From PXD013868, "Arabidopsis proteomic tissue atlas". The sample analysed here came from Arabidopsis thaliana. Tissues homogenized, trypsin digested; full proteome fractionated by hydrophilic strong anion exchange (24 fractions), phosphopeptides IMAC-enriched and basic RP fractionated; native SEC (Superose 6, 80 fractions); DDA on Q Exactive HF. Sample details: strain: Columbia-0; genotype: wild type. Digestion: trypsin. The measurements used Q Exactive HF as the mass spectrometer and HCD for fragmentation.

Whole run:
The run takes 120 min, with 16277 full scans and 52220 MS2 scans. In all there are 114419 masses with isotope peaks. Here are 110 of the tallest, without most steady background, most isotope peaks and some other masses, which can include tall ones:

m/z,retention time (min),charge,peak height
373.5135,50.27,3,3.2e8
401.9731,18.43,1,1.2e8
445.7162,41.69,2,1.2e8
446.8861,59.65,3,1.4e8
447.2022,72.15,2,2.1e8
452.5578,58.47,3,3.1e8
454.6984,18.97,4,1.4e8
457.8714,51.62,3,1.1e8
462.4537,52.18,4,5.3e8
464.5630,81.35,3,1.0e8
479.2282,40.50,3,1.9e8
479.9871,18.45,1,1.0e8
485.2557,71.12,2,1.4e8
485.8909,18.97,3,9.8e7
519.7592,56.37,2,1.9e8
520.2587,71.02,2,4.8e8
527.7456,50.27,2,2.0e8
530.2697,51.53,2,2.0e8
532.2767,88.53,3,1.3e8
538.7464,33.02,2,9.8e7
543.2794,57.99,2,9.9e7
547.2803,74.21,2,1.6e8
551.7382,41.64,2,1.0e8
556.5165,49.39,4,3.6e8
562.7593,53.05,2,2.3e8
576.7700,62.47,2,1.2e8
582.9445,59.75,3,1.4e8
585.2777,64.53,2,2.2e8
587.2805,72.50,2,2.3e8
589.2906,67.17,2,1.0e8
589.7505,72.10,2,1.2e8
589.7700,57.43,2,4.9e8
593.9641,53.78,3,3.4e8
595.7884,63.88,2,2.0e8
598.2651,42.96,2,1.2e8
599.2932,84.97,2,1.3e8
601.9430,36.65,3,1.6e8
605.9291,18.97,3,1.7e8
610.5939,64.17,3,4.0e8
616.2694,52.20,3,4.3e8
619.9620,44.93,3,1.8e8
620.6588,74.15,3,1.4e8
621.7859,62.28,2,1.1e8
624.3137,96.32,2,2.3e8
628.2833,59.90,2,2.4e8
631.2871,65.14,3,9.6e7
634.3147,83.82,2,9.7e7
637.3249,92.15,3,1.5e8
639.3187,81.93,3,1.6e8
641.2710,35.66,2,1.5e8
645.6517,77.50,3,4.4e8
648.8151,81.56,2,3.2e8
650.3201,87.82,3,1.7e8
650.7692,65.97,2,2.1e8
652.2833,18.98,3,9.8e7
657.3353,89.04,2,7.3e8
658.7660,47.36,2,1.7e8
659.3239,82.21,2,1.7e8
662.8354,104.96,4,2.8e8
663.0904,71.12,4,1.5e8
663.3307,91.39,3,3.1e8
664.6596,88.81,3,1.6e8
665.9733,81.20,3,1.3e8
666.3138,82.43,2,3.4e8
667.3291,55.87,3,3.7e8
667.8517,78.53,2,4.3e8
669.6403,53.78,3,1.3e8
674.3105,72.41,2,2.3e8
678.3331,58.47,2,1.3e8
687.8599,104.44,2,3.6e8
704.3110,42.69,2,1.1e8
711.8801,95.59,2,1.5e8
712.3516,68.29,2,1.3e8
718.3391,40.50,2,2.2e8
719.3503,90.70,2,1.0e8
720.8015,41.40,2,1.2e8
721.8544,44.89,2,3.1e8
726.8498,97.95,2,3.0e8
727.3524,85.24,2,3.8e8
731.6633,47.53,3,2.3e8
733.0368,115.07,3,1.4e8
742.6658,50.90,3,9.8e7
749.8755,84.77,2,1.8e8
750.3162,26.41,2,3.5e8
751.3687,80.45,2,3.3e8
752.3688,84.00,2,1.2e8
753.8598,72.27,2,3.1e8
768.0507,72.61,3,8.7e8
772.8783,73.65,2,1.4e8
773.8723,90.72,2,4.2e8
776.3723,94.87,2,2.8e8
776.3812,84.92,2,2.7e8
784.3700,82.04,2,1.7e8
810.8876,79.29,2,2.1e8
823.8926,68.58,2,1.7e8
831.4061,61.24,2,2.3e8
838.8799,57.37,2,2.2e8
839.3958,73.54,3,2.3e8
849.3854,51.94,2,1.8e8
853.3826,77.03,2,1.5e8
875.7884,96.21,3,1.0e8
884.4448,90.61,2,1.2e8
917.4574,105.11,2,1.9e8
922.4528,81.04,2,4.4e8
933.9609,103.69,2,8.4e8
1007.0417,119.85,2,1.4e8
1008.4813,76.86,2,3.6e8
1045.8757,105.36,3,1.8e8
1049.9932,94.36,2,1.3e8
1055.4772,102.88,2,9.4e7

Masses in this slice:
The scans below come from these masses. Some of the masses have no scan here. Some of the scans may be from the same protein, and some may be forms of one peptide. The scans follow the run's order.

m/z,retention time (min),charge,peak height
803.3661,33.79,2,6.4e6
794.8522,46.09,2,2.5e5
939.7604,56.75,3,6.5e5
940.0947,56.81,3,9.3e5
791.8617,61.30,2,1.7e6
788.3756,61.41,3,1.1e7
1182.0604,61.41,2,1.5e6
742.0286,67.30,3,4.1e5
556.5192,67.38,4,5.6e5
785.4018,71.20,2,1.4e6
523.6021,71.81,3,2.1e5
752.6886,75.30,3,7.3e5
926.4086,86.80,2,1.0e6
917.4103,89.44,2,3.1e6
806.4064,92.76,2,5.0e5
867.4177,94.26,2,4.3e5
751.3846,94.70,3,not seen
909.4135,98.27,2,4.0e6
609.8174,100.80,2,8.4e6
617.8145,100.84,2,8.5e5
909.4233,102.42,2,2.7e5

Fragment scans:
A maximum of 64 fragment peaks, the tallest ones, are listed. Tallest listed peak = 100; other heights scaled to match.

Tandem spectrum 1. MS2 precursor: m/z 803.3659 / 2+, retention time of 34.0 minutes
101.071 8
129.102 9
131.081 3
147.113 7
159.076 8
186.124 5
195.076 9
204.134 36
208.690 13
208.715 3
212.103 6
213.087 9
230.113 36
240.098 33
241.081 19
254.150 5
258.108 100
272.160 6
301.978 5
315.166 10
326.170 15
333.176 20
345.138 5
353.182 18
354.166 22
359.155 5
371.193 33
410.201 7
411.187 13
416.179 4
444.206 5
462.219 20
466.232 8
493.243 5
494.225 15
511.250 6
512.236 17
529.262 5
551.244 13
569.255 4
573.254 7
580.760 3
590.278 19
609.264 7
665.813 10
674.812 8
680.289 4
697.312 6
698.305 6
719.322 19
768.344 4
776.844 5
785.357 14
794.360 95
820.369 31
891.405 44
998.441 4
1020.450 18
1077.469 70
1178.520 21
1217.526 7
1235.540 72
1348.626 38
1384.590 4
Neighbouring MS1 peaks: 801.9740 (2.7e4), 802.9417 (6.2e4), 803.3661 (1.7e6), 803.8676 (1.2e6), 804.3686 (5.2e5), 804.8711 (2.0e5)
Peak annotations: 147.113 y1 +K, 204.134 y2 +G, 333.176 y3 +E, 462.219 y4 +E, 590.278 y5 +Q, 719.322 y6 +E, 820.369 y7 +T, 891.405 y8 +A, 1020.450 y9 +E, 1077.469 y10 +G, 1178.520 y11 +T, 1235.540 y12 +G, 1348.626 y13 +I, 674.812 y13++, 258.108 b2 +QE, 371.193 b3 +I, 529.262 b5 +GT, 129.102 y1-H2O, 186.124 y2-H2O, 315.166 y3-H2O, 444.206 y4-H2O, 573.254 y5-NH3, 580.760 y11-H2O++, 1217.526 y12-H2O, 609.264 y12-H2O++, 665.813 y13-H2O++, 240.098 b2-H2O, 241.081 b2-NH3, 353.182 b3-H2O, 354.166 b3-NH3, 410.201 b4-H2O, 411.187 b4-NH3, 511.250 b5-H2O, 512.236 b5-NH3, 569.255 b6-NH3, 697.312 b7-H2O, 698.305 b7-NH3, 998.441 b10-H2O, 1384.590 b13-H2O, 101.071 a1, 230.113 a2, 794.360 parent-H2O++, 131.081 GT-CO internal, 159.076 GT internal, 254.150 IGT-H2O internal, 272.160 IGT internal, 345.138 GTGE internal, 359.155 TEQ internal
ID: QEIGTGEATEQEEGK 99%
Protein: Protein IQ-DOMAIN 32 (IQD32, Q9FXI5)

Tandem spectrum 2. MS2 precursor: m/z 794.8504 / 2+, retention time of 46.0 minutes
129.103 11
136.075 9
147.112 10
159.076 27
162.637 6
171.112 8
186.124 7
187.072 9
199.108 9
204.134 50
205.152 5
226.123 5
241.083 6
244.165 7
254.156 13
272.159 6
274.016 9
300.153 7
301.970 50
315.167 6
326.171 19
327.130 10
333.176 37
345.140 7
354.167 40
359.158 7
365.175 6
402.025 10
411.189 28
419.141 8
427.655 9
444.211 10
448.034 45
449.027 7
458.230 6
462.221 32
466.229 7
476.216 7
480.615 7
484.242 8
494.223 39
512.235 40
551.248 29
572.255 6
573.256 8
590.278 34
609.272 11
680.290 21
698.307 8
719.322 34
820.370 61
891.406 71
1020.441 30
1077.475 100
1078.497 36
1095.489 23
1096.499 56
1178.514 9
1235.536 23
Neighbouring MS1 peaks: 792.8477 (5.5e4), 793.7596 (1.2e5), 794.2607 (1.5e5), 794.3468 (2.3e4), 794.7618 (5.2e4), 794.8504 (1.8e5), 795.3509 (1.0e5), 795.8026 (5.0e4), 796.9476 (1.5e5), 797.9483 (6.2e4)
Relative to scan 1, the neutral mass is about 17.03 Da lighter. Recurring here: that scan's y5, y6, y7, y8, y9, y10, y11 and y12. Shifted by that mass: that scan's b2 to 241.083, b3 to 354.167, b5 to 512.235.
Peak annotations: 147.112 y1 +K, 204.134 y2 +G, 333.176 y3 +E, 462.221 y4 +E, 590.278 y5 +Q, 719.322 y6 +E, 820.370 y7 +T, 891.406 y8 +A, 1020.441 y9 +E, 1077.475 y10 +G, 1178.514 y11 +T, 1235.536 y12 +G, 241.083 b2 +[Gln->pyro-Glu]-QE, 354.167 b3 +I, 411.189 b4 +G, 512.235 b5 +T, 698.307 b7 +GE, 129.103 y1-H2O, 186.124 y2-H2O, 315.167 y3-H2O, 444.211 y4-H2O, 573.256 y5-NH3, 609.272 y12-H2O++, 494.223 b5-H2O, 551.248 b6-H2O, 680.290 b7-H2O, 326.171 a3, 484.242 a5, 159.076 GT internal, 171.112 IG internal, 187.072 GE internal, 272.159 IGT internal, 345.140 GTGE internal, 359.158 TEQ internal
ID: [Gln->pyro-Glu]-QEIGTGEATEQEEGK 99%
Protein: Protein IQ-DOMAIN 32 (IQD32, Q9FXI5)

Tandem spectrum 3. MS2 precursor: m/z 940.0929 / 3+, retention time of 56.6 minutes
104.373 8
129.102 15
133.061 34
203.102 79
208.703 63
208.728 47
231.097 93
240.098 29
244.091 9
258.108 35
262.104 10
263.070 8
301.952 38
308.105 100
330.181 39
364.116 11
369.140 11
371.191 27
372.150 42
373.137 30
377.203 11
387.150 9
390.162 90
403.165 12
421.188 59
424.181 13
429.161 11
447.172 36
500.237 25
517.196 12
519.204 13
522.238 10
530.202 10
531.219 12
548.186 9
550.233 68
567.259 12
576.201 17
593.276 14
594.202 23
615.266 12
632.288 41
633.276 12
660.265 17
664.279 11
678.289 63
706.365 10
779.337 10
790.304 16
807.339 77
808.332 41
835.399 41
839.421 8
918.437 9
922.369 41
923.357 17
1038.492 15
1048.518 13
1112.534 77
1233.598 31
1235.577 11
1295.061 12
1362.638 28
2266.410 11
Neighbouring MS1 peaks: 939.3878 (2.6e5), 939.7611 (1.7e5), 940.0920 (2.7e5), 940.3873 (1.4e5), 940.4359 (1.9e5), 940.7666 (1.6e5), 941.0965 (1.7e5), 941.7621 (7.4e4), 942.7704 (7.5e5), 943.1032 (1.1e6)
Peak annotations: 377.203 y3 +TEK, 593.276 y5 +SE, 706.365 y6 +L, 835.399 y7 +E, 1048.518 y9 +NV, 1233.598 y11 +GQ, 1362.638 y12 +E, 1112.534 y20++, 231.097 b2 +TE, 447.172 b4 +TD, 594.202 b5 +M[Oxidation], 129.102 y1-H2O, 429.161 b4-H2O, 576.201 b5-H2O, 203.102 a2, 364.116 TDM[Oxidation] internal
ID: TETDM[Oxidation]PSYEASKVEGQNVELSETEK via the M+1 peak 90%
Protein: Protein IQ-DOMAIN 32 (IQD32, Q9FXI5)

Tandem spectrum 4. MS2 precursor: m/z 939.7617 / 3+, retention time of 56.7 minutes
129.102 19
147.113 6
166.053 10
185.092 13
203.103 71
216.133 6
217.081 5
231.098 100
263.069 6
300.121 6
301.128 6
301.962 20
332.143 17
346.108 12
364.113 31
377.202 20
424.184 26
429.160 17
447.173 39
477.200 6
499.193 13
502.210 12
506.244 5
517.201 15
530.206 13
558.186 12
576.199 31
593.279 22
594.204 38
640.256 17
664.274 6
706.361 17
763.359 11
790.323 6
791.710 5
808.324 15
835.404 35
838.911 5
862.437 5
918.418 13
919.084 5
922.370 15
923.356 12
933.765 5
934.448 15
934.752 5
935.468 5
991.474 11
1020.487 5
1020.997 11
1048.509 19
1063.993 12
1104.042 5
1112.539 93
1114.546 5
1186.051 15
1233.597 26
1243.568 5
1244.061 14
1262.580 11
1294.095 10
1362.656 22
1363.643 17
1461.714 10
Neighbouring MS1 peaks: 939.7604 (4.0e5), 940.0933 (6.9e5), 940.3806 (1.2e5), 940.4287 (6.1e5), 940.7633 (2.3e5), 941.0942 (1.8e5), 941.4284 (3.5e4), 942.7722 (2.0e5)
Peak annotations: 147.113 y1 +K, 377.202 y3 +TE, 506.244 y4 +E, 593.279 y5 +S, 706.361 y6 +L, 835.404 y7 +E, 1048.509 y9 +NV, 1233.597 y11 +GQ, 1362.656 y12 +E, 1461.714 y13 +V, 838.911 y15++ +SK, 1020.487 y18++ +YEA, 1063.993 y19++ +S, 1112.539 y20++ +P, 1186.051 y21++ +M[Oxidation], 1243.568 y22++ +D, 1294.095 y23++ +T, 231.098 b2 +TE, 332.143 b3 +T, 447.173 b4 +D, 594.204 b5 +M[Oxidation], 129.102 y1-H2O, 429.160 b4-H2O, 530.206 b5-CH4SO, 576.199 b5-H2O, 923.356 b8-H2O, 203.103 a2, 933.765 parent-H2O+++, 185.092 PS internal, 216.133 SK internal, 217.081 TD internal, 263.069 DM[Oxidation] internal, 477.200 PSYE internal, 1020.997 y18++ M+1, 1244.061 y22++ M+1
ID: TETDM[Oxidation]PSYEASKVEGQNVELSETEK 99%
Protein: Protein IQ-DOMAIN 32 (IQD32, Q9FXI5)

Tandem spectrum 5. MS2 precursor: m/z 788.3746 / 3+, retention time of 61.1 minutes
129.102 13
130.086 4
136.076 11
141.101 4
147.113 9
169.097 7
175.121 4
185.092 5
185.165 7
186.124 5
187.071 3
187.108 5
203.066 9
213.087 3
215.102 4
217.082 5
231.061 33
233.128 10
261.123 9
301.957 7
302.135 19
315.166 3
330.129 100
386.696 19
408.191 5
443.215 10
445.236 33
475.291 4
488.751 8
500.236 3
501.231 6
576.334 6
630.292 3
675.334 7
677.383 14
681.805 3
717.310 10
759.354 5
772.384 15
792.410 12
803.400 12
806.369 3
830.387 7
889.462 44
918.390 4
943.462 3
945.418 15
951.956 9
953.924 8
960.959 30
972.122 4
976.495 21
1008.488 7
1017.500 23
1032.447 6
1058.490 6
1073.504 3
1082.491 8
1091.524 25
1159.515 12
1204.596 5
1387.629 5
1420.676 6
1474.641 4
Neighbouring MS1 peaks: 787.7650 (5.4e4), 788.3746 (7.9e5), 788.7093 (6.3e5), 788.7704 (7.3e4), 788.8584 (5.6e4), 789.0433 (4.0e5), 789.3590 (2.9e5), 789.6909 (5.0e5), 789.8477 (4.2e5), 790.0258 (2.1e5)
Peak annotations: 147.113 y1 +K, 475.291 y4 +NTI, 576.334 y5 +T, 677.383 y6 +T, 792.410 y7 +D, 889.462 y8 +P, 445.236 y8++, 976.495 y9 +S, 488.751 y9++, 1091.524 y10 +D, 1204.596 y11 +I, 1420.676 y13 +TD, 803.400 y15++ +GK, 960.959 y18++ +GEE, 1017.500 y19++ +L, 231.061 b2 +DD, 330.129 b3 +V, 443.215 b4 +L, 500.236 b5 +G, 1159.515 b11, 1387.629 b13 +ID, 1474.641 b14 +S, 129.102 y1-H2O, 130.086 y1-NH3, 1073.504 y10-H2O, 951.956 y18-H2O++, 1008.488 y19-H2O++, 203.066 a2, 302.135 a3, 185.092 SP internal, 186.124 GK internal, 187.071 GE internal, 187.108 DV-CO internal, 213.087 PD internal, 215.102 DV internal, 217.082 TD internal, 315.166 EGK internal
ID: DDVLGEEGKTDIDSPDTTNTIK 99%
Protein: Protein IQ-DOMAIN 32 (IQD32, Q9FXI5)

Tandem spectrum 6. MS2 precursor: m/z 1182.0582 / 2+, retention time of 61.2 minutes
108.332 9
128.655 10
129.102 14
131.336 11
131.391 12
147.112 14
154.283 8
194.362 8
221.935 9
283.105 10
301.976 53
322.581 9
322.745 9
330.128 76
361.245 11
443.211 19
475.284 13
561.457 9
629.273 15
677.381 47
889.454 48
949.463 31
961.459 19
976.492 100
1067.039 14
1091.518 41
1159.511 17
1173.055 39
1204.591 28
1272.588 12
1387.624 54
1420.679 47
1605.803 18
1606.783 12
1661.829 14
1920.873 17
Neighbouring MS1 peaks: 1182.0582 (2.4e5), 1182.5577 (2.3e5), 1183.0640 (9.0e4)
Same neutral mass as scan 5, in a different charge state and at about the same time. The peaks in common include scan 5's y1, y4, y6, y8, y9, y10, y11 and y13.
Peak annotations: 147.112 y1 +K, 361.245 y3 +TI, 475.284 y4 +N, 677.381 y6 +TT, 889.454 y8 +PD, 976.492 y9 +S, 1091.518 y10 +D, 1204.591 y11 +I, 1420.679 y13 +TD, 1605.803 y15 +GK, 1920.873 y18 +GEE, 1067.039 y20++ +VL, 330.128 b3 +DDV, 443.211 b4 +L, 629.273 b6 +GE, 1159.511 b11, 1272.588 b12 +I, 1387.624 b13 +D, 129.102 y1-H2O, 1173.055 parent-H2O++
ID: DDVLGEEGKTDIDSPDTTNTIK 99%
Protein: Protein IQ-DOMAIN 32 (IQD32, Q9FXI5)

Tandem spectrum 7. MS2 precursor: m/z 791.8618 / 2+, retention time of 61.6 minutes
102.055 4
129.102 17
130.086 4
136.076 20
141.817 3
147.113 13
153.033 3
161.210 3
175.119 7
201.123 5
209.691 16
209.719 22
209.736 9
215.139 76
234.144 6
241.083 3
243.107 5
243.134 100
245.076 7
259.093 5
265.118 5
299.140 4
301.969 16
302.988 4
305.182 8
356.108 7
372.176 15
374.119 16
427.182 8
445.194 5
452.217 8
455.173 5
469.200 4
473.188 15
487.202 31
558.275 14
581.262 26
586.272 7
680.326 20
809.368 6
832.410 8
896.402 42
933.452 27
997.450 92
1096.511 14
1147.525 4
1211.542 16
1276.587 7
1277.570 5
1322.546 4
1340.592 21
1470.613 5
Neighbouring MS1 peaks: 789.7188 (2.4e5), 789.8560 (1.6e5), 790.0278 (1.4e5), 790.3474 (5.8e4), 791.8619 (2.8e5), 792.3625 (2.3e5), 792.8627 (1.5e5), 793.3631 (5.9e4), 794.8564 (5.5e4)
Peak annotations: 147.113 y1 +K, 234.144 y2 +S, 305.182 y3 +A, 452.217 y4 +M[Oxidation], 581.262 y5 +E, 680.326 y6 +V, 809.368 y7 +E, 896.402 y8 +S, 997.450 y9 +T, 1096.511 y10 +V, 1211.542 y11 +D, 1340.592 y12 +E, 243.134 b2 +IE, 372.176 b3 +E, 487.202 b4 +D, 586.272 b5 +V, 129.102 y1-H2O, 130.086 y1-NH3, 933.452 y9-CH4SO, 1276.587 y12-CH4SO, 215.139 a2, 558.275 a5, 201.123 VT internal, 241.083 EE-H2O internal, 245.076 ED internal, 259.093 EE internal, 356.108 EED-H2O internal, 374.119 EED internal, 445.194 EDVT internal, 473.188 EEDV internal, 102.055 imm. E
ID: IEEDVTSEVEM[Oxidation]ASK 99%
Protein: Protein IQ-DOMAIN 32 (IQD32, Q9FXI5)

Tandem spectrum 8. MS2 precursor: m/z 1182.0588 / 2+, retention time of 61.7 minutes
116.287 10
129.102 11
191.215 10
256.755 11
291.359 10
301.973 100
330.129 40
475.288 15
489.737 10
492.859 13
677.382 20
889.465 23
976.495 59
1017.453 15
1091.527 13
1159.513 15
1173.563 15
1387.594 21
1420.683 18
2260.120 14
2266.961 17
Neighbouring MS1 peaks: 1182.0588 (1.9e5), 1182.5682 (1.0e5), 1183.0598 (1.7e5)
Same neutral mass as scan 5, at another charge. Shared peaks include that scan's b3, b11, y4, y6, y8, y9, y10 and y13.
Peak annotations: 475.288 y4, 677.382 y6 +TT, 889.465 y8 +PD, 976.495 y9 +S, 1091.527 y10 +D, 1420.683 y13 +TDI, 330.129 b3 +DDV, 1159.513 b11, 129.102 y1-H2O
ID: DDVLGEEGKTDIDSPDTTNTIK 90%
Protein: Protein IQ-DOMAIN 32 (IQD32, Q9FXI5)

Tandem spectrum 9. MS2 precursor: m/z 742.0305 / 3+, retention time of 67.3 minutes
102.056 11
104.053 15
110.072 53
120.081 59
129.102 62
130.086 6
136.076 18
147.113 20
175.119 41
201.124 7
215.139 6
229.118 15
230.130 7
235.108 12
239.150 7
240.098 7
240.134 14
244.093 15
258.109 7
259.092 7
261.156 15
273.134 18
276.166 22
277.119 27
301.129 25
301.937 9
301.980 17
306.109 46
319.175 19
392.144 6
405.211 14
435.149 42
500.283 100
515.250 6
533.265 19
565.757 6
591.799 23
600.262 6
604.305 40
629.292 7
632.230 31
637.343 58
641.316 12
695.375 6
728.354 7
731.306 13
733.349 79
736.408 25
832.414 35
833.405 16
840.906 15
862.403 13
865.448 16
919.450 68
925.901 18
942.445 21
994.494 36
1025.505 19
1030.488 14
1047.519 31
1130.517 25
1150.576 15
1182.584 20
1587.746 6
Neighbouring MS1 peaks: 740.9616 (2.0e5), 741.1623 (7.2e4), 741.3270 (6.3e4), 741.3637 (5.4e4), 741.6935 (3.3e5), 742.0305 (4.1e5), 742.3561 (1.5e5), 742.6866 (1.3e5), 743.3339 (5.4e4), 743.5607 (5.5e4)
Peak annotations: 175.119 y1 +R, 500.283 y4 +PLD, 637.343 y5 +H, 319.175 y5++, 736.408 y6 +V, 865.448 y7 +E, 994.494 y8 +E, 1150.576 y10 +GV, 641.316 y11++ +M, 919.450 y16++, 629.292 b5, 728.354 b6 +V, 942.445 b8 +VD, 1130.517 b10 +MG, 565.757 b10++, 862.403 b15++, 239.150 b2-H2O, 240.134 b2-NH3, 120.081 b2-H2O++, 405.211 b7-H2O++, 201.124 EV-CO internal, 229.118 EV internal, 240.098 QE-H2O internal, 244.093 EN internal, 258.109 QE internal, 259.092 EE internal, 102.056 imm. E, 104.053 imm. M, 110.072 imm. H
ID: KQENEVVDMGVEEVHPLDR via the M+1 peak 99%
Protein: nucleoside-diphosphate kinase (AT9943_LOCUS22939, A0A7G2FMH0)

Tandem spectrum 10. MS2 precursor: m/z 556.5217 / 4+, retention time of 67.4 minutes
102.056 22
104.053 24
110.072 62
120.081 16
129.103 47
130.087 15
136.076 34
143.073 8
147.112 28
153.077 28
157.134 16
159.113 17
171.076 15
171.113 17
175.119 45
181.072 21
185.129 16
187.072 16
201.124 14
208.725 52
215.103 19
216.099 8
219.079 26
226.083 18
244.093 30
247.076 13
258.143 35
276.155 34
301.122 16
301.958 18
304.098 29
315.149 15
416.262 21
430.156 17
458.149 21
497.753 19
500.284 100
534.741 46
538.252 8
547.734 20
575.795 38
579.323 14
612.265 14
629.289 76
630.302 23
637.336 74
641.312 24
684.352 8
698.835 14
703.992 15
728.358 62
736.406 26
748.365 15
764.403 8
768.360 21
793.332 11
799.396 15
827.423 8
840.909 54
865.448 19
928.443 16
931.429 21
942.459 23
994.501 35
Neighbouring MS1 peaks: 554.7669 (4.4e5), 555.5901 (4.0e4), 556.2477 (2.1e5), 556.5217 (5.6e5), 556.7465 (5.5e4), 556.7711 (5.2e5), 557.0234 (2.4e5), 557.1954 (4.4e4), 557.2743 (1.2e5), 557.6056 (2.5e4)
Peak annotations: 175.119 y1 +R, 500.284 y4 +PLD, 637.336 y5 +H, 736.406 y6 +V, 865.448 y7 +E, 994.501 y8 +E, 497.753 y8++, 575.795 y10++ +GV, 641.312 y11++ +M, 698.835 y12++ +D, 748.365 y13++ +V, 629.289 b5, 315.149 b5++, 728.358 b6 +V, 827.423 b7 +V, 942.459 b8 +D, 612.265 b5-NH3, 215.103 VD internal, 216.099 EN-CO internal, 219.079 DM-CO internal, 226.083 EN-H2O internal, 244.093 EN internal, 247.076 DM internal, 304.098 DMG internal, 102.056 imm. E, 104.053 imm. M, 110.072 imm. H
ID: KQENEVVDMGVEEVHPLDR 99%
Protein: nucleoside-diphosphate kinase (AT9943_LOCUS22939, A0A7G2FMH0)

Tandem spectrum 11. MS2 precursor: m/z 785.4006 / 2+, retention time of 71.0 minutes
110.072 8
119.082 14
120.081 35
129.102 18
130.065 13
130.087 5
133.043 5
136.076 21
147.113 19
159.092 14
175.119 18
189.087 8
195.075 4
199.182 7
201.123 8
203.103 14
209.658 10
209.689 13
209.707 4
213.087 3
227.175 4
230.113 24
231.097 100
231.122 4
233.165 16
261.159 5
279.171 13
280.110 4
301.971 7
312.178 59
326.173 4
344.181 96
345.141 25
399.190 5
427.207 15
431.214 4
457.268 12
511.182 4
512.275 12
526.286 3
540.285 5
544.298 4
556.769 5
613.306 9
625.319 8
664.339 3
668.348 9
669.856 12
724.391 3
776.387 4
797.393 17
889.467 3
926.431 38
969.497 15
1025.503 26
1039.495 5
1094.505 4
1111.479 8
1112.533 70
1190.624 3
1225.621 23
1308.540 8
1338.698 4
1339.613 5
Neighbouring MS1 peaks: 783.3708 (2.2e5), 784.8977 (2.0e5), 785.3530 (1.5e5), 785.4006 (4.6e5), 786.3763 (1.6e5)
Peak annotations: 175.119 y1 +R, 312.178 y2 +H, 427.207 y3 +D, 540.285 y4 +I, 668.348 y5 +Q, 797.393 y6 +E, 926.431 y7 +E, 1025.503 y8 +V, 1112.533 y9 +S, 556.769 y9++, 1225.621 y10 +L, 613.306 y10++, 1338.698 y11 +L, 669.856 y11++, 231.097 b2 +TE, 344.181 b3 +L, 457.268 b4 +L, 544.298 b5 +S, 213.087 b2-H2O, 326.173 b3-H2O, 526.286 b5-H2O, 203.103 a2, 776.387 parent-NH3++, 199.182 LL-CO internal, 201.123 LS internal, 227.175 LL internal, 110.072 imm. H
ID: TELLSVEEQIDHR via the M+1 peak 99%
Protein: Protein IQ-DOMAIN 32 (IQD32, Q9FXI5)

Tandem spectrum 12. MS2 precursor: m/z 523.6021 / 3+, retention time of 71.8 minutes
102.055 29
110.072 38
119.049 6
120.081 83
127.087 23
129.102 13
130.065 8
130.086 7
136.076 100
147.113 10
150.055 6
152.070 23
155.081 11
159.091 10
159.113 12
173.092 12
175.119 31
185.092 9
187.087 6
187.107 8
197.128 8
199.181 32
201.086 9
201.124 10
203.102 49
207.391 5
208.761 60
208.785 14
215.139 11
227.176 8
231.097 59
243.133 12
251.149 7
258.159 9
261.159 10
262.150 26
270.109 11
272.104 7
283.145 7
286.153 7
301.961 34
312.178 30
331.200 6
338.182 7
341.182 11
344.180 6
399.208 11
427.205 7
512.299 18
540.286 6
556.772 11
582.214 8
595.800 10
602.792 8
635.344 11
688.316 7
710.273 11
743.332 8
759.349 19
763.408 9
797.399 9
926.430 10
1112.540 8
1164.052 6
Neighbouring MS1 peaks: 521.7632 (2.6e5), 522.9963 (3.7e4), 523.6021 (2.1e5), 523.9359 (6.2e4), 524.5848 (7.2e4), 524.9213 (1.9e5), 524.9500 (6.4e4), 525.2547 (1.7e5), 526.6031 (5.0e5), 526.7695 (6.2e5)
Peak annotations: 175.119 y1 +R, 312.178 y2 +H, 427.205 y3 +D, 540.286 y4 +I, 797.399 y6 +EQ, 926.430 y7 +E, 1112.540 y9 +SV, 556.772 y9++, 231.097 b2 +TE, 344.180 b3 +L, 203.102 a2, 102.055 imm. E, 110.072 imm. H
ID: TELLSVEEQIDHR 99%
Protein: Protein IQ-DOMAIN 32 (IQD32, Q9FXI5)

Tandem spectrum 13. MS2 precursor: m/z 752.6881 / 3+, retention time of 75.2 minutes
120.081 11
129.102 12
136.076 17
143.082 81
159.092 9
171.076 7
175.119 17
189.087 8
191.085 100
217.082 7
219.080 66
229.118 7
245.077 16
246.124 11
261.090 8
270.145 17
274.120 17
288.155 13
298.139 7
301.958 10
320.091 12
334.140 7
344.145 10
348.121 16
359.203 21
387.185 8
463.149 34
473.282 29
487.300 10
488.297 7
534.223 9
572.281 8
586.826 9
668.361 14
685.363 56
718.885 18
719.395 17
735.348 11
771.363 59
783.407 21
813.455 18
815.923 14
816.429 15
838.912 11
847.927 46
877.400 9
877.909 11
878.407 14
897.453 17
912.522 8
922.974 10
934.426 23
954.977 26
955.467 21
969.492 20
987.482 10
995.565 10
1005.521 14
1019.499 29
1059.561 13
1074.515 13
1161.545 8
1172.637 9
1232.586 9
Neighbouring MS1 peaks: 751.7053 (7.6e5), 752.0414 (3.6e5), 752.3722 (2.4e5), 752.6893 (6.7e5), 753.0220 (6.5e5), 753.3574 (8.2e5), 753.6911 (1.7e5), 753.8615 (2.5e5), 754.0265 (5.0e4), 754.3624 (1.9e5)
Peak annotations: 175.119 y1 +R, 473.282 y4 +GIQ, 685.363 y6 +PD, 813.455 y7 +K, 912.522 y8 +V, 1059.561 y9 +M[Oxidation], 1172.637 y10 +I, 586.826 y10++, 668.361 y11++ +Y, 718.885 y12++ +T, 783.407 y13++ +E, 847.927 y14++ +E, 897.453 y15++ +V, 954.977 y16++ +D, 1019.499 y17++ +E, 219.080 b2 +SM, 348.121 b3 +E, 463.149 b4 +D, 995.565 y9-CH4SO, 815.923 y14-CH4SO++, 838.912 y14-H2O++, 922.974 y16-CH4SO++, 191.085 a2, 217.082 ED-CO internal, 229.118 VE internal, 245.077 ED internal, 261.090 ME internal, 344.145 EDV internal, 136.076 imm. Y, 816.429 y14-CH4SO++ M+1
ID: SMEDVEETYIM[Oxidation]VKPDGIQR 99%
Protein: nucleoside-diphosphate kinase (AT9943_LOCUS22939, A0A7G2FMH0)

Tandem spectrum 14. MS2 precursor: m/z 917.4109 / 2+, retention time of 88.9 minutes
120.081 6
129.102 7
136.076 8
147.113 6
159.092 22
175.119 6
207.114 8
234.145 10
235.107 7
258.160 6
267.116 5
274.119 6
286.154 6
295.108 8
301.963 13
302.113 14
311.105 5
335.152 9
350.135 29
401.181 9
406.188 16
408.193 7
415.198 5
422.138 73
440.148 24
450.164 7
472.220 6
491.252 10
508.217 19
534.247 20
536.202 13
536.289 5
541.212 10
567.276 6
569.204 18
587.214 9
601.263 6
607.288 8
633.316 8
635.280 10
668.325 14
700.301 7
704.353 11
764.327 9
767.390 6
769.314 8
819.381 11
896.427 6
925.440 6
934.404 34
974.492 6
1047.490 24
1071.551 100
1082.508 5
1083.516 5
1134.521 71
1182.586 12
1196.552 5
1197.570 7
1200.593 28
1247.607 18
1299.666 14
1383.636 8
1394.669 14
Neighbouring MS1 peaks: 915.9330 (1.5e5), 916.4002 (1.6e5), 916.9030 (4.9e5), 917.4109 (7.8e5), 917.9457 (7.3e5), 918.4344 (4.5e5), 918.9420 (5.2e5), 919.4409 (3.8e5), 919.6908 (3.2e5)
Peak annotations: 175.119 y1 +R, 335.152 y2 +C[Carbamidomethyl], 406.188 y3 +A, 534.247 y4 +Q, 633.316 y5 +V, 704.353 y6 +A, 819.381 y7 +D, 934.404 y8 +D, 1047.490 y9 +I, 1134.521 y10 +S, 1247.607 y11 +L, 1394.669 y12 +F, 440.148 b3 +EYM[Oxidation], 587.214 b4 +F, 700.301 b5 +L, 422.138 b3-H2O, 569.204 b4-H2O, 769.314 b6-H2O, 311.105 YM[Oxidation] internal, 408.193 M[Oxidation]FL internal, 120.081 imm. F, 136.076 imm. Y
ID: EYM[Oxidation]FLSIDDAVQAC[Carbamidomethyl]R 99%
Protein: Probable sulfate transporter 3.5 (SULTR3;5, Q94LW6)
Likely interfering peptide: AYDWVEPPC[Carbamidomethyl]IITQDK (2+, m/z 917.94): 147.113 y1, 235.107 b2, 350.135 b3, 635.280 b5, 764.327 b6, 974.492 y8, 1071.551 y9, 1200.593 y10, 1299.666 y11

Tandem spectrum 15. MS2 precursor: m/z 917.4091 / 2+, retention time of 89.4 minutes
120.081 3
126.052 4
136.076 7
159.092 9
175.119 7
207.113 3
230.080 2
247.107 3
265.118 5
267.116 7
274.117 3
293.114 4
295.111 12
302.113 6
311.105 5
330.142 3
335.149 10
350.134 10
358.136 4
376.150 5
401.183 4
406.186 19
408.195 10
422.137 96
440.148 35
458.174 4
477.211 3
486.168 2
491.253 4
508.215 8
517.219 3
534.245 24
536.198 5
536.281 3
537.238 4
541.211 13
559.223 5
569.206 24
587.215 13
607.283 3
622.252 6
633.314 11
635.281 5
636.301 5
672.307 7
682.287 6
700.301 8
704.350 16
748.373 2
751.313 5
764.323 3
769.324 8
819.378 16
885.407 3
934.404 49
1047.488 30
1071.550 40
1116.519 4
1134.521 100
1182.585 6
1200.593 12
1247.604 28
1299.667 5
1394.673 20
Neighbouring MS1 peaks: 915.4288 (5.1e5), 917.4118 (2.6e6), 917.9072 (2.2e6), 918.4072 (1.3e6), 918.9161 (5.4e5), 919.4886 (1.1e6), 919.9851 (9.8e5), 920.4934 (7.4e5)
The same precursor as scan 14. Shared peaks include that scan's y5, y6, y7, y8, y9, y10, y11 and y12.
Peak annotations: 175.119 y1 +R, 335.149 y2 +C[Carbamidomethyl], 406.186 y3 +A, 534.245 y4 +Q, 633.314 y5 +V, 704.350 y6 +A, 819.378 y7 +D, 934.404 y8 +D, 1047.488 y9 +I, 1134.521 y10 +S, 1247.604 y11 +L, 1394.673 y12 +F, 293.114 b2 +EY, 440.148 b3 +M[Oxidation], 587.215 b4 +F, 700.301 b5 +L, 517.219 y4-NH3, 401.183 y7-H2O++, 1116.519 y10-H2O, 376.150 b3-CH4SO, 422.137 b3-H2O, 569.206 b4-H2O, 636.301 b5-CH4SO, 682.287 b5-H2O, 769.324 b6-H2O, 265.118 a2, 559.223 a4, 672.307 a5, 885.407 parent-CH4SO++, 267.116 M[Oxidation]F-CO internal, 295.111 M[Oxidation]F internal, 311.105 YM[Oxidation] internal, 408.195 M[Oxidation]FL internal, 458.174 YM[Oxidation]F internal, 120.081 imm. F, 136.076 imm. Y
ID: EYM[Oxidation]FLSIDDAVQAC[Carbamidomethyl]R 99%
Protein: Probable sulfate transporter 3.5 (SULTR3;5, Q94LW6)
Likely interfering peptide: AYDWVEPPC[Carbamidomethyl]IITQDK (2+, m/z 917.94): 350.134 b3, 635.281 b5, 764.323 b6, 1071.550 y9, 1200.593 y10, 1299.667 y11

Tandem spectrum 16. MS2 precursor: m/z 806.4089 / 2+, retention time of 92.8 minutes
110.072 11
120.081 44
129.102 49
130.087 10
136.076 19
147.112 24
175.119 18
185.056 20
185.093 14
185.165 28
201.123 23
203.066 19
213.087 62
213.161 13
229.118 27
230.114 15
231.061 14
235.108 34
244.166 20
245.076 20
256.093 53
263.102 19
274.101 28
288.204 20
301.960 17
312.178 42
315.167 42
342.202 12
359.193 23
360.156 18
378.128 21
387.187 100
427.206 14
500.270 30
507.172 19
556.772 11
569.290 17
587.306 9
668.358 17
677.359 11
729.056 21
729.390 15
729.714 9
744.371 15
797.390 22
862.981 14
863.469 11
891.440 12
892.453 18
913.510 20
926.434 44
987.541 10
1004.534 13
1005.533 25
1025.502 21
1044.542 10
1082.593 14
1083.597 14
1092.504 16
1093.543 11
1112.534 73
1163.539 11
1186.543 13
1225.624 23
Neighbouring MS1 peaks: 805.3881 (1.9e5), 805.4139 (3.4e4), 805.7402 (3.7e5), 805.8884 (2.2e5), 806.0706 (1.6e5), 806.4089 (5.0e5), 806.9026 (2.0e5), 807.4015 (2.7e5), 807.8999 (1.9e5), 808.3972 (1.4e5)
Against scan 12, the neutral mass is about 43.02 Da heavier. Shared peaks include scan 12's y1, y2, y3, y6, y7, y9 and y9++.
Peak annotations: 175.119 y1 +R, 312.178 y2 +H, 427.206 y3 +D, 668.358 y5 +QI, 797.390 y6 +E, 926.434 y7 +E, 1025.502 y8 +V, 1112.534 y9 +S, 556.772 y9++, 1225.624 y10 +L, 274.101 b2 +[Carbamyl]-TE, 387.187 b3 +L, 500.270 b4 +L, 587.306 b5 +S, 256.093 b2-H2O, 569.290 b5-H2O, 359.193 a3, 110.072 imm. H
ID: [Carbamyl]-TELLSVEEQIDHR 90%
Protein: Protein IQ-DOMAIN 32 (IQD32, Q9FXI5)

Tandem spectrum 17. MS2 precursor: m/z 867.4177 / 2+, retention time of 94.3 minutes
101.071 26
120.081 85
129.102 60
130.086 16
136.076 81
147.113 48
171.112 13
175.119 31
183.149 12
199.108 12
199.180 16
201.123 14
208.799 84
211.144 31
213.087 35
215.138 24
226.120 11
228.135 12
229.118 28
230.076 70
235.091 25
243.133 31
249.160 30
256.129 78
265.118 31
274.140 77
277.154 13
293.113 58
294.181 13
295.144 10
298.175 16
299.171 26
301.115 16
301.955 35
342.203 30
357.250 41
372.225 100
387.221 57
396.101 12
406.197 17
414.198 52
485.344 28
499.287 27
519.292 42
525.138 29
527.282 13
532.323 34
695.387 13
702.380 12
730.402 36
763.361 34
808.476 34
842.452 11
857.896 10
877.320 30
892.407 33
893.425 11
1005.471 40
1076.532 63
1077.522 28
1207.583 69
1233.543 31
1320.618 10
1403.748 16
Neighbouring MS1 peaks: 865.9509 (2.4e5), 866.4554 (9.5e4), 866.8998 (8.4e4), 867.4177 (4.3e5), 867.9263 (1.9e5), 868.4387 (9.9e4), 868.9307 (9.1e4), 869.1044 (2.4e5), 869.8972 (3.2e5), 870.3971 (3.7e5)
Peak annotations: 147.113 y1 +K, 372.225 y3 +PQ, 519.292 y4 +F, 763.361 y6 +ED, 892.407 y7 +E, 1076.532 y9 +AL, 1207.583 y10 +M, 171.112 b2 +LG, 299.171 b3 +Q, 414.198 b4 +D, 527.282 b5 +L, 842.452 b8 +MAL, 129.102 y1-H2O, 130.086 y1-NH3, 499.287 a5, 301.115 GQD internal, 101.071 imm. Q, 120.081 imm. F
ID: LGQDLMALEEDFPQK 90%
Protein: nucleoside-diphosphate kinase (AT9943_LOCUS22939, A0A7G2FMH0)

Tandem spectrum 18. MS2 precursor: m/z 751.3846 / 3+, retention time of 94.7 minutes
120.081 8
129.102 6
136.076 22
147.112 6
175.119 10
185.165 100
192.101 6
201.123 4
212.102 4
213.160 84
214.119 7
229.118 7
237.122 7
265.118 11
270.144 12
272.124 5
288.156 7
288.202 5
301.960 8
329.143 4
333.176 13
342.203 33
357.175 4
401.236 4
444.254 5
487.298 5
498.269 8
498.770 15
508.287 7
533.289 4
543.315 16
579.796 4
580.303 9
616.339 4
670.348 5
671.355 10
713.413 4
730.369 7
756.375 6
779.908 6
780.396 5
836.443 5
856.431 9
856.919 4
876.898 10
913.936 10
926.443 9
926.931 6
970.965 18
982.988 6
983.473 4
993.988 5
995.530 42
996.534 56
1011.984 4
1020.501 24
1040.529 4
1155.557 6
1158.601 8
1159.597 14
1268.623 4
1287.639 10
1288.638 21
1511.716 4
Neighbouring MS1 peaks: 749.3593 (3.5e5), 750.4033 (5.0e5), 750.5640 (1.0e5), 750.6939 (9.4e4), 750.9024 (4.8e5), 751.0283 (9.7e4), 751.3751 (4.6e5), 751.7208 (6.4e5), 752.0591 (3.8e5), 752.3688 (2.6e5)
Peak annotations: 147.112 y1 +K, 333.176 y3 +GE, 533.289 y5 +TV, 670.348 y6 +H, 1040.529 y9 +QLE, 1155.557 y10 +D, 1268.623 y11 +L, 1511.716 y13 +NE, 756.375 y13++, 856.431 y15++ +SL, 913.936 y16++ +D, 970.965 y17++ +N, 1020.501 y18++ +V, 213.160 b2 +IV, 129.102 y1-H2O, 1011.984 y18-NH3++, 185.165 a2, 329.143 VND internal, 357.175 LNE internal
ID: IVVNDSLNELDQLEHTVGEK 99%
Protein: nucleoside-diphosphate kinase (AT9943_LOCUS22939, A0A7G2FMH0)
Likely interfering peptide: LVEYPNLYGYLR (2+, m/z 750.40): 175.119 y1, 288.202 y2, 342.203 b3, 508.287 y4, 995.530 y8, 1287.639 y10

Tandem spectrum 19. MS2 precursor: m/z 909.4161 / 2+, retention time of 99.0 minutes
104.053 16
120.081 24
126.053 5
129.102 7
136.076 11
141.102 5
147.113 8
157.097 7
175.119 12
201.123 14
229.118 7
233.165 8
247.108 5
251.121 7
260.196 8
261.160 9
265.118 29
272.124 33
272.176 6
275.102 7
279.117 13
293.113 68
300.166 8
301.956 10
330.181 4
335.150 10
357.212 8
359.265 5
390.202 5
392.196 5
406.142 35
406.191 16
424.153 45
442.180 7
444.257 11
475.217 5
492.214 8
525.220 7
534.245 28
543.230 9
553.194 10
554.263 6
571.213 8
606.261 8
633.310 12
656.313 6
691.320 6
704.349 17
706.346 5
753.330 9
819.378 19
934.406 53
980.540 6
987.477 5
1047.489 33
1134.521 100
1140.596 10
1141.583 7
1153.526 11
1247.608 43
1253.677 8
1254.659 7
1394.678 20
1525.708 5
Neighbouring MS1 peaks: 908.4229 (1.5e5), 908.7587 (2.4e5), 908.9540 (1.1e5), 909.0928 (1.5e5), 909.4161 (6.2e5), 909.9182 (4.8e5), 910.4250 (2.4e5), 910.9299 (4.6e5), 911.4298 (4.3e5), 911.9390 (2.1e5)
Compared with scan 15, this peptide measures about 15.99 Da lighter. Shared peaks include that scan's y5, y6, y7, y8, y9, y10, y11 and y12. Moved by the same mass: that scan's b3 to 424.153.
Peak annotations: 175.119 y1 +R, 335.150 y2 +C[Carbamidomethyl], 406.191 y3 +A, 534.245 y4 +Q, 633.310 y5 +V, 704.349 y6 +A, 819.378 y7 +D, 934.406 y8 +D, 1047.489 y9 +I, 1134.521 y10 +S, 1247.608 y11 +L, 1394.678 y12 +F, 1525.708 y13 +M, 293.113 b2 +EY, 424.153 b3 +M, 275.102 b2-H2O, 406.142 b3-H2O, 753.330 b6-H2O, 265.118 a2, 201.123 LS internal, 229.118 ID internal, 233.165 FL-CO internal, 251.121 MF-CO internal, 261.160 FL internal, 279.117 MF internal, 442.180 YMF internal, 104.053 imm. M, 120.081 imm. F, 136.076 imm. Y
ID: EYMFLSIDDAVQAC[Carbamidomethyl]R 99%
Protein: Probable sulfate transporter 3.5 (SULTR3;5, Q94LW6)

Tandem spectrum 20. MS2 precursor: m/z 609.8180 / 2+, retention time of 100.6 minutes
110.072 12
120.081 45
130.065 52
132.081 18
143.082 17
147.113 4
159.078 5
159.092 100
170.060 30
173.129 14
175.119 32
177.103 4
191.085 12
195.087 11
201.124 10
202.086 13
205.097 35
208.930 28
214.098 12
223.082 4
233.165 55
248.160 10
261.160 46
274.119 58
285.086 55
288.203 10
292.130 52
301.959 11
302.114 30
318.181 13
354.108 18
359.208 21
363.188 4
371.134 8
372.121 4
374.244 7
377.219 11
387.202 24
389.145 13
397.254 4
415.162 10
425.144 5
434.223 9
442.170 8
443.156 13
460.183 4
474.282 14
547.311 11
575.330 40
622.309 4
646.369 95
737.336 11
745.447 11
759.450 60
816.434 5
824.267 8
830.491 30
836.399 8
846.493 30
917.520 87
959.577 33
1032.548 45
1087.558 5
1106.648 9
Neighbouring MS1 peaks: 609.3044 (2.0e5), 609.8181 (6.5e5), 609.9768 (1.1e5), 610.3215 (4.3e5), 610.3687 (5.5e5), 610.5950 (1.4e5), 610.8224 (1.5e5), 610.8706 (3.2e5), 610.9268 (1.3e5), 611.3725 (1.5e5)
Peak annotations: 175.119 y1 +R, 288.203 y2 +L, 474.282 y3 +W, 575.330 y4 +T, 646.369 y5 +A, 759.450 y6 +L, 830.491 y7 +A, 917.520 y8 +S, 1032.548 y9 +D, 302.114 b2 +WD, 389.145 b3 +S, 460.183 b4 +A, 371.134 b3-H2O, 442.170 b4-H2O, 274.119 a2, 159.078 SA internal, 159.092 imm. W
ID: WDSALATWLR 99%
Protein: nucleoside-diphosphate kinase (AT9943_LOCUS22939, A0A7G2FMH0)
Likely interfering peptide: IFLTVVLADTK (2+, m/z 610.37): 147.113 y1, 248.160 y2, 261.160 b2, 363.188 y3, 374.244 b3, 434.223 y4, 547.311 y5, 745.447 y7, 846.493 y8, 959.577 y9, 1106.648 y10

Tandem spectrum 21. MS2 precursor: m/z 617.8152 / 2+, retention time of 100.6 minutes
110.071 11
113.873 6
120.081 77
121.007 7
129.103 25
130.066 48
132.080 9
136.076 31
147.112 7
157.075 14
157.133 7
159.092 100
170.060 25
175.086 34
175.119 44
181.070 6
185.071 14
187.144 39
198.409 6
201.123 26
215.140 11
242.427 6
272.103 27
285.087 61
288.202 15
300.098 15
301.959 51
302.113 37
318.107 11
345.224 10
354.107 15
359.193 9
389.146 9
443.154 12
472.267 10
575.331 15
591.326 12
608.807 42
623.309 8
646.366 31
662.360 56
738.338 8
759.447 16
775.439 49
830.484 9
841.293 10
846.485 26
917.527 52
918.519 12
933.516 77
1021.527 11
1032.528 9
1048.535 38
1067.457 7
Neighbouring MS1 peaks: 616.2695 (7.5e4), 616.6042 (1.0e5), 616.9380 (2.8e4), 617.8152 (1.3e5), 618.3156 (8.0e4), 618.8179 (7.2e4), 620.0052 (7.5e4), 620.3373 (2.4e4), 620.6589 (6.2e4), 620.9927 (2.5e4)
Relative to scan 20, this peptide measures about 15.99 Da heavier. The peaks in common include scan 20's b2, b3, y1 and y2. Moved by the same mass: that scan's y4 to 591.326, y5 to 662.360, y6 to 775.439, y7 to 846.485, y8 to 933.516.
Peak annotations: 175.119 y1 +R, 288.202 y2 +L, 591.326 y4 +TW[Oxidation], 662.360 y5 +A, 775.439 y6 +L, 846.485 y7 +A, 933.516 y8 +S, 1048.535 y9 +D, 302.113 b2 +WD, 389.146 b3 +S, 472.267 y3-H2O, 608.807 parent-H2O++, 159.092 imm. W
ID: WDSALATW[Oxidation]LR 65%
Protein: nucleoside-diphosphate kinase (AT9943_LOCUS22939, A0A7G2FMH0), if the peptide is right

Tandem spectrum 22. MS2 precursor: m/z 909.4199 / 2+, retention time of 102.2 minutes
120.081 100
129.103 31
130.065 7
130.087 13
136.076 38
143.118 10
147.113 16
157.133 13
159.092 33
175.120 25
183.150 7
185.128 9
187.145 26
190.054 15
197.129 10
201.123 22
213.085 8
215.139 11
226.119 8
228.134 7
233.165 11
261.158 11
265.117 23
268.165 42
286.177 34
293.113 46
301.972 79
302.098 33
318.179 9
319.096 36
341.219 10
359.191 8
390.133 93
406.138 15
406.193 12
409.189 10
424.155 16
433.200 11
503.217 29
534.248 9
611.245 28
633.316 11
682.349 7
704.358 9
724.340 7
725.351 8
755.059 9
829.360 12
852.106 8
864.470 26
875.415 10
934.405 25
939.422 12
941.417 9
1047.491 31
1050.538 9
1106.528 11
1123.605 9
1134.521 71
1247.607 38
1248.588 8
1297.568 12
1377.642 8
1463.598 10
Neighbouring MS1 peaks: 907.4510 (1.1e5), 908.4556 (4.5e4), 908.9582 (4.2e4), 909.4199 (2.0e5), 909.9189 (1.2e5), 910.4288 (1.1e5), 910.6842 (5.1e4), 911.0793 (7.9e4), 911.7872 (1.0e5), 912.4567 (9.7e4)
Same precursor as scan 19, but 3 min later. The peaks in common include that scan's y3, y4, y5, y6, y8, y9, y10 and y11.
Peak annotations: 175.120 y1 +R, 406.193 y3 +AC[Carbamidomethyl], 534.248 y4 +Q, 633.316 y5 +V, 704.358 y6 +A, 934.405 y8 +DD, 1047.491 y9 +I, 1134.521 y10 +S, 1247.607 y11 +L, 293.113 b2 +EY, 424.155 b3 +M, 1377.642 y12-NH3, 265.117 a2, 302.098 DDA internal, 120.081 imm. F, 136.076 imm. Y
ID: EYMFLSIDDAVQAC[Carbamidomethyl]R 90%
Protein: Probable sulfate transporter 3.5 (SULTR3;5, Q94LW6)

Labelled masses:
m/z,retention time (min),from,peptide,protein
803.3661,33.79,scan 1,QEIGTGEATEQEEGK,IQD32
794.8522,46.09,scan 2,[Gln->pyro-Glu]-QEIGTGEATEQEEGK,IQD32
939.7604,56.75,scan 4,TETDM[Oxidation]PSYEASKVEGQNVELSETEK,IQD32
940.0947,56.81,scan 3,TETDM[Oxidation]PSYEASKVEGQNVELSETEK via the M+1 peak,IQD32
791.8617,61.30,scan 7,IEEDVTSEVEM[Oxidation]ASK,IQD32
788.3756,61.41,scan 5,DDVLGEEGKTDIDSPDTTNTIK,IQD32
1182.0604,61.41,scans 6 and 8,DDVLGEEGKTDIDSPDTTNTIK,IQD32
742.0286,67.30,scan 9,KQENEVVDMGVEEVHPLDR via the M+1 peak,nucleoside-diphosphate kinase (A0A7G2FMH0)
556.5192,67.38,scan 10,KQENEVVDMGVEEVHPLDR,nucleoside-diphosphate kinase (A0A7G2FMH0)
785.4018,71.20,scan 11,TELLSVEEQIDHR via the M+1 peak,IQD32
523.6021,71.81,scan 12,TELLSVEEQIDHR,IQD32
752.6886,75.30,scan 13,SMEDVEETYIM[Oxidation]VKPDGIQR,nucleoside-diphosphate kinase (A0A7G2FMH0)
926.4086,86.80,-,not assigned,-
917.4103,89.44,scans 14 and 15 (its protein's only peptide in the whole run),EYM[Oxidation]FLSIDDAVQAC[Carbamidomethyl]R,SULTR3;5 (rests on one peptide)
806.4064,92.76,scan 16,[Carbamyl]-TELLSVEEQIDHR,IQD32
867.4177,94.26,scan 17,LGQDLMALEEDFPQK,nucleoside-diphosphate kinase (A0A7G2FMH0)
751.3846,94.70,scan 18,IVVNDSLNELDQLEHTVGEK,nucleoside-diphosphate kinase (A0A7G2FMH0)
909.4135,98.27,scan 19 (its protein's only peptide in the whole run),EYMFLSIDDAVQAC[Carbamidomethyl]R,SULTR3;5 (rests on one peptide)
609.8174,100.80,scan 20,WDSALATWLR,nucleoside-diphosphate kinase (A0A7G2FMH0)
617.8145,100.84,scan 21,WDSALATW[Oxidation]LR (uncertain),"nucleoside-diphosphate kinase (A0A7G2FMH0), if the peptide is right"
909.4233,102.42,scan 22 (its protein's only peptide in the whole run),EYMFLSIDDAVQAC[Carbamidomethyl]R,SULTR3;5 (rests on one peptide)

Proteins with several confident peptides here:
- Scans 1, 2, 3, 4, 5, 6, 7, 8, 11, 12 and 16: 5 peptides of Protein IQ-DOMAIN 32 (IQD32, Q9FXI5). These scans cover residues 126-138, 174-187, 385-409, 489-510 and 683-697 of its 794 residues.
- Scans 9, 10, 13, 17, 18 and 20: 5 peptides of nucleoside-diphosphate kinase (AT9943_LOCUS22939, A0A7G2FMH0). These scans cover residues 322-336, 509-528, 817-835, 1020-1038 and 1162-1171 of its 1172 residues. Scan 21 may belong here too.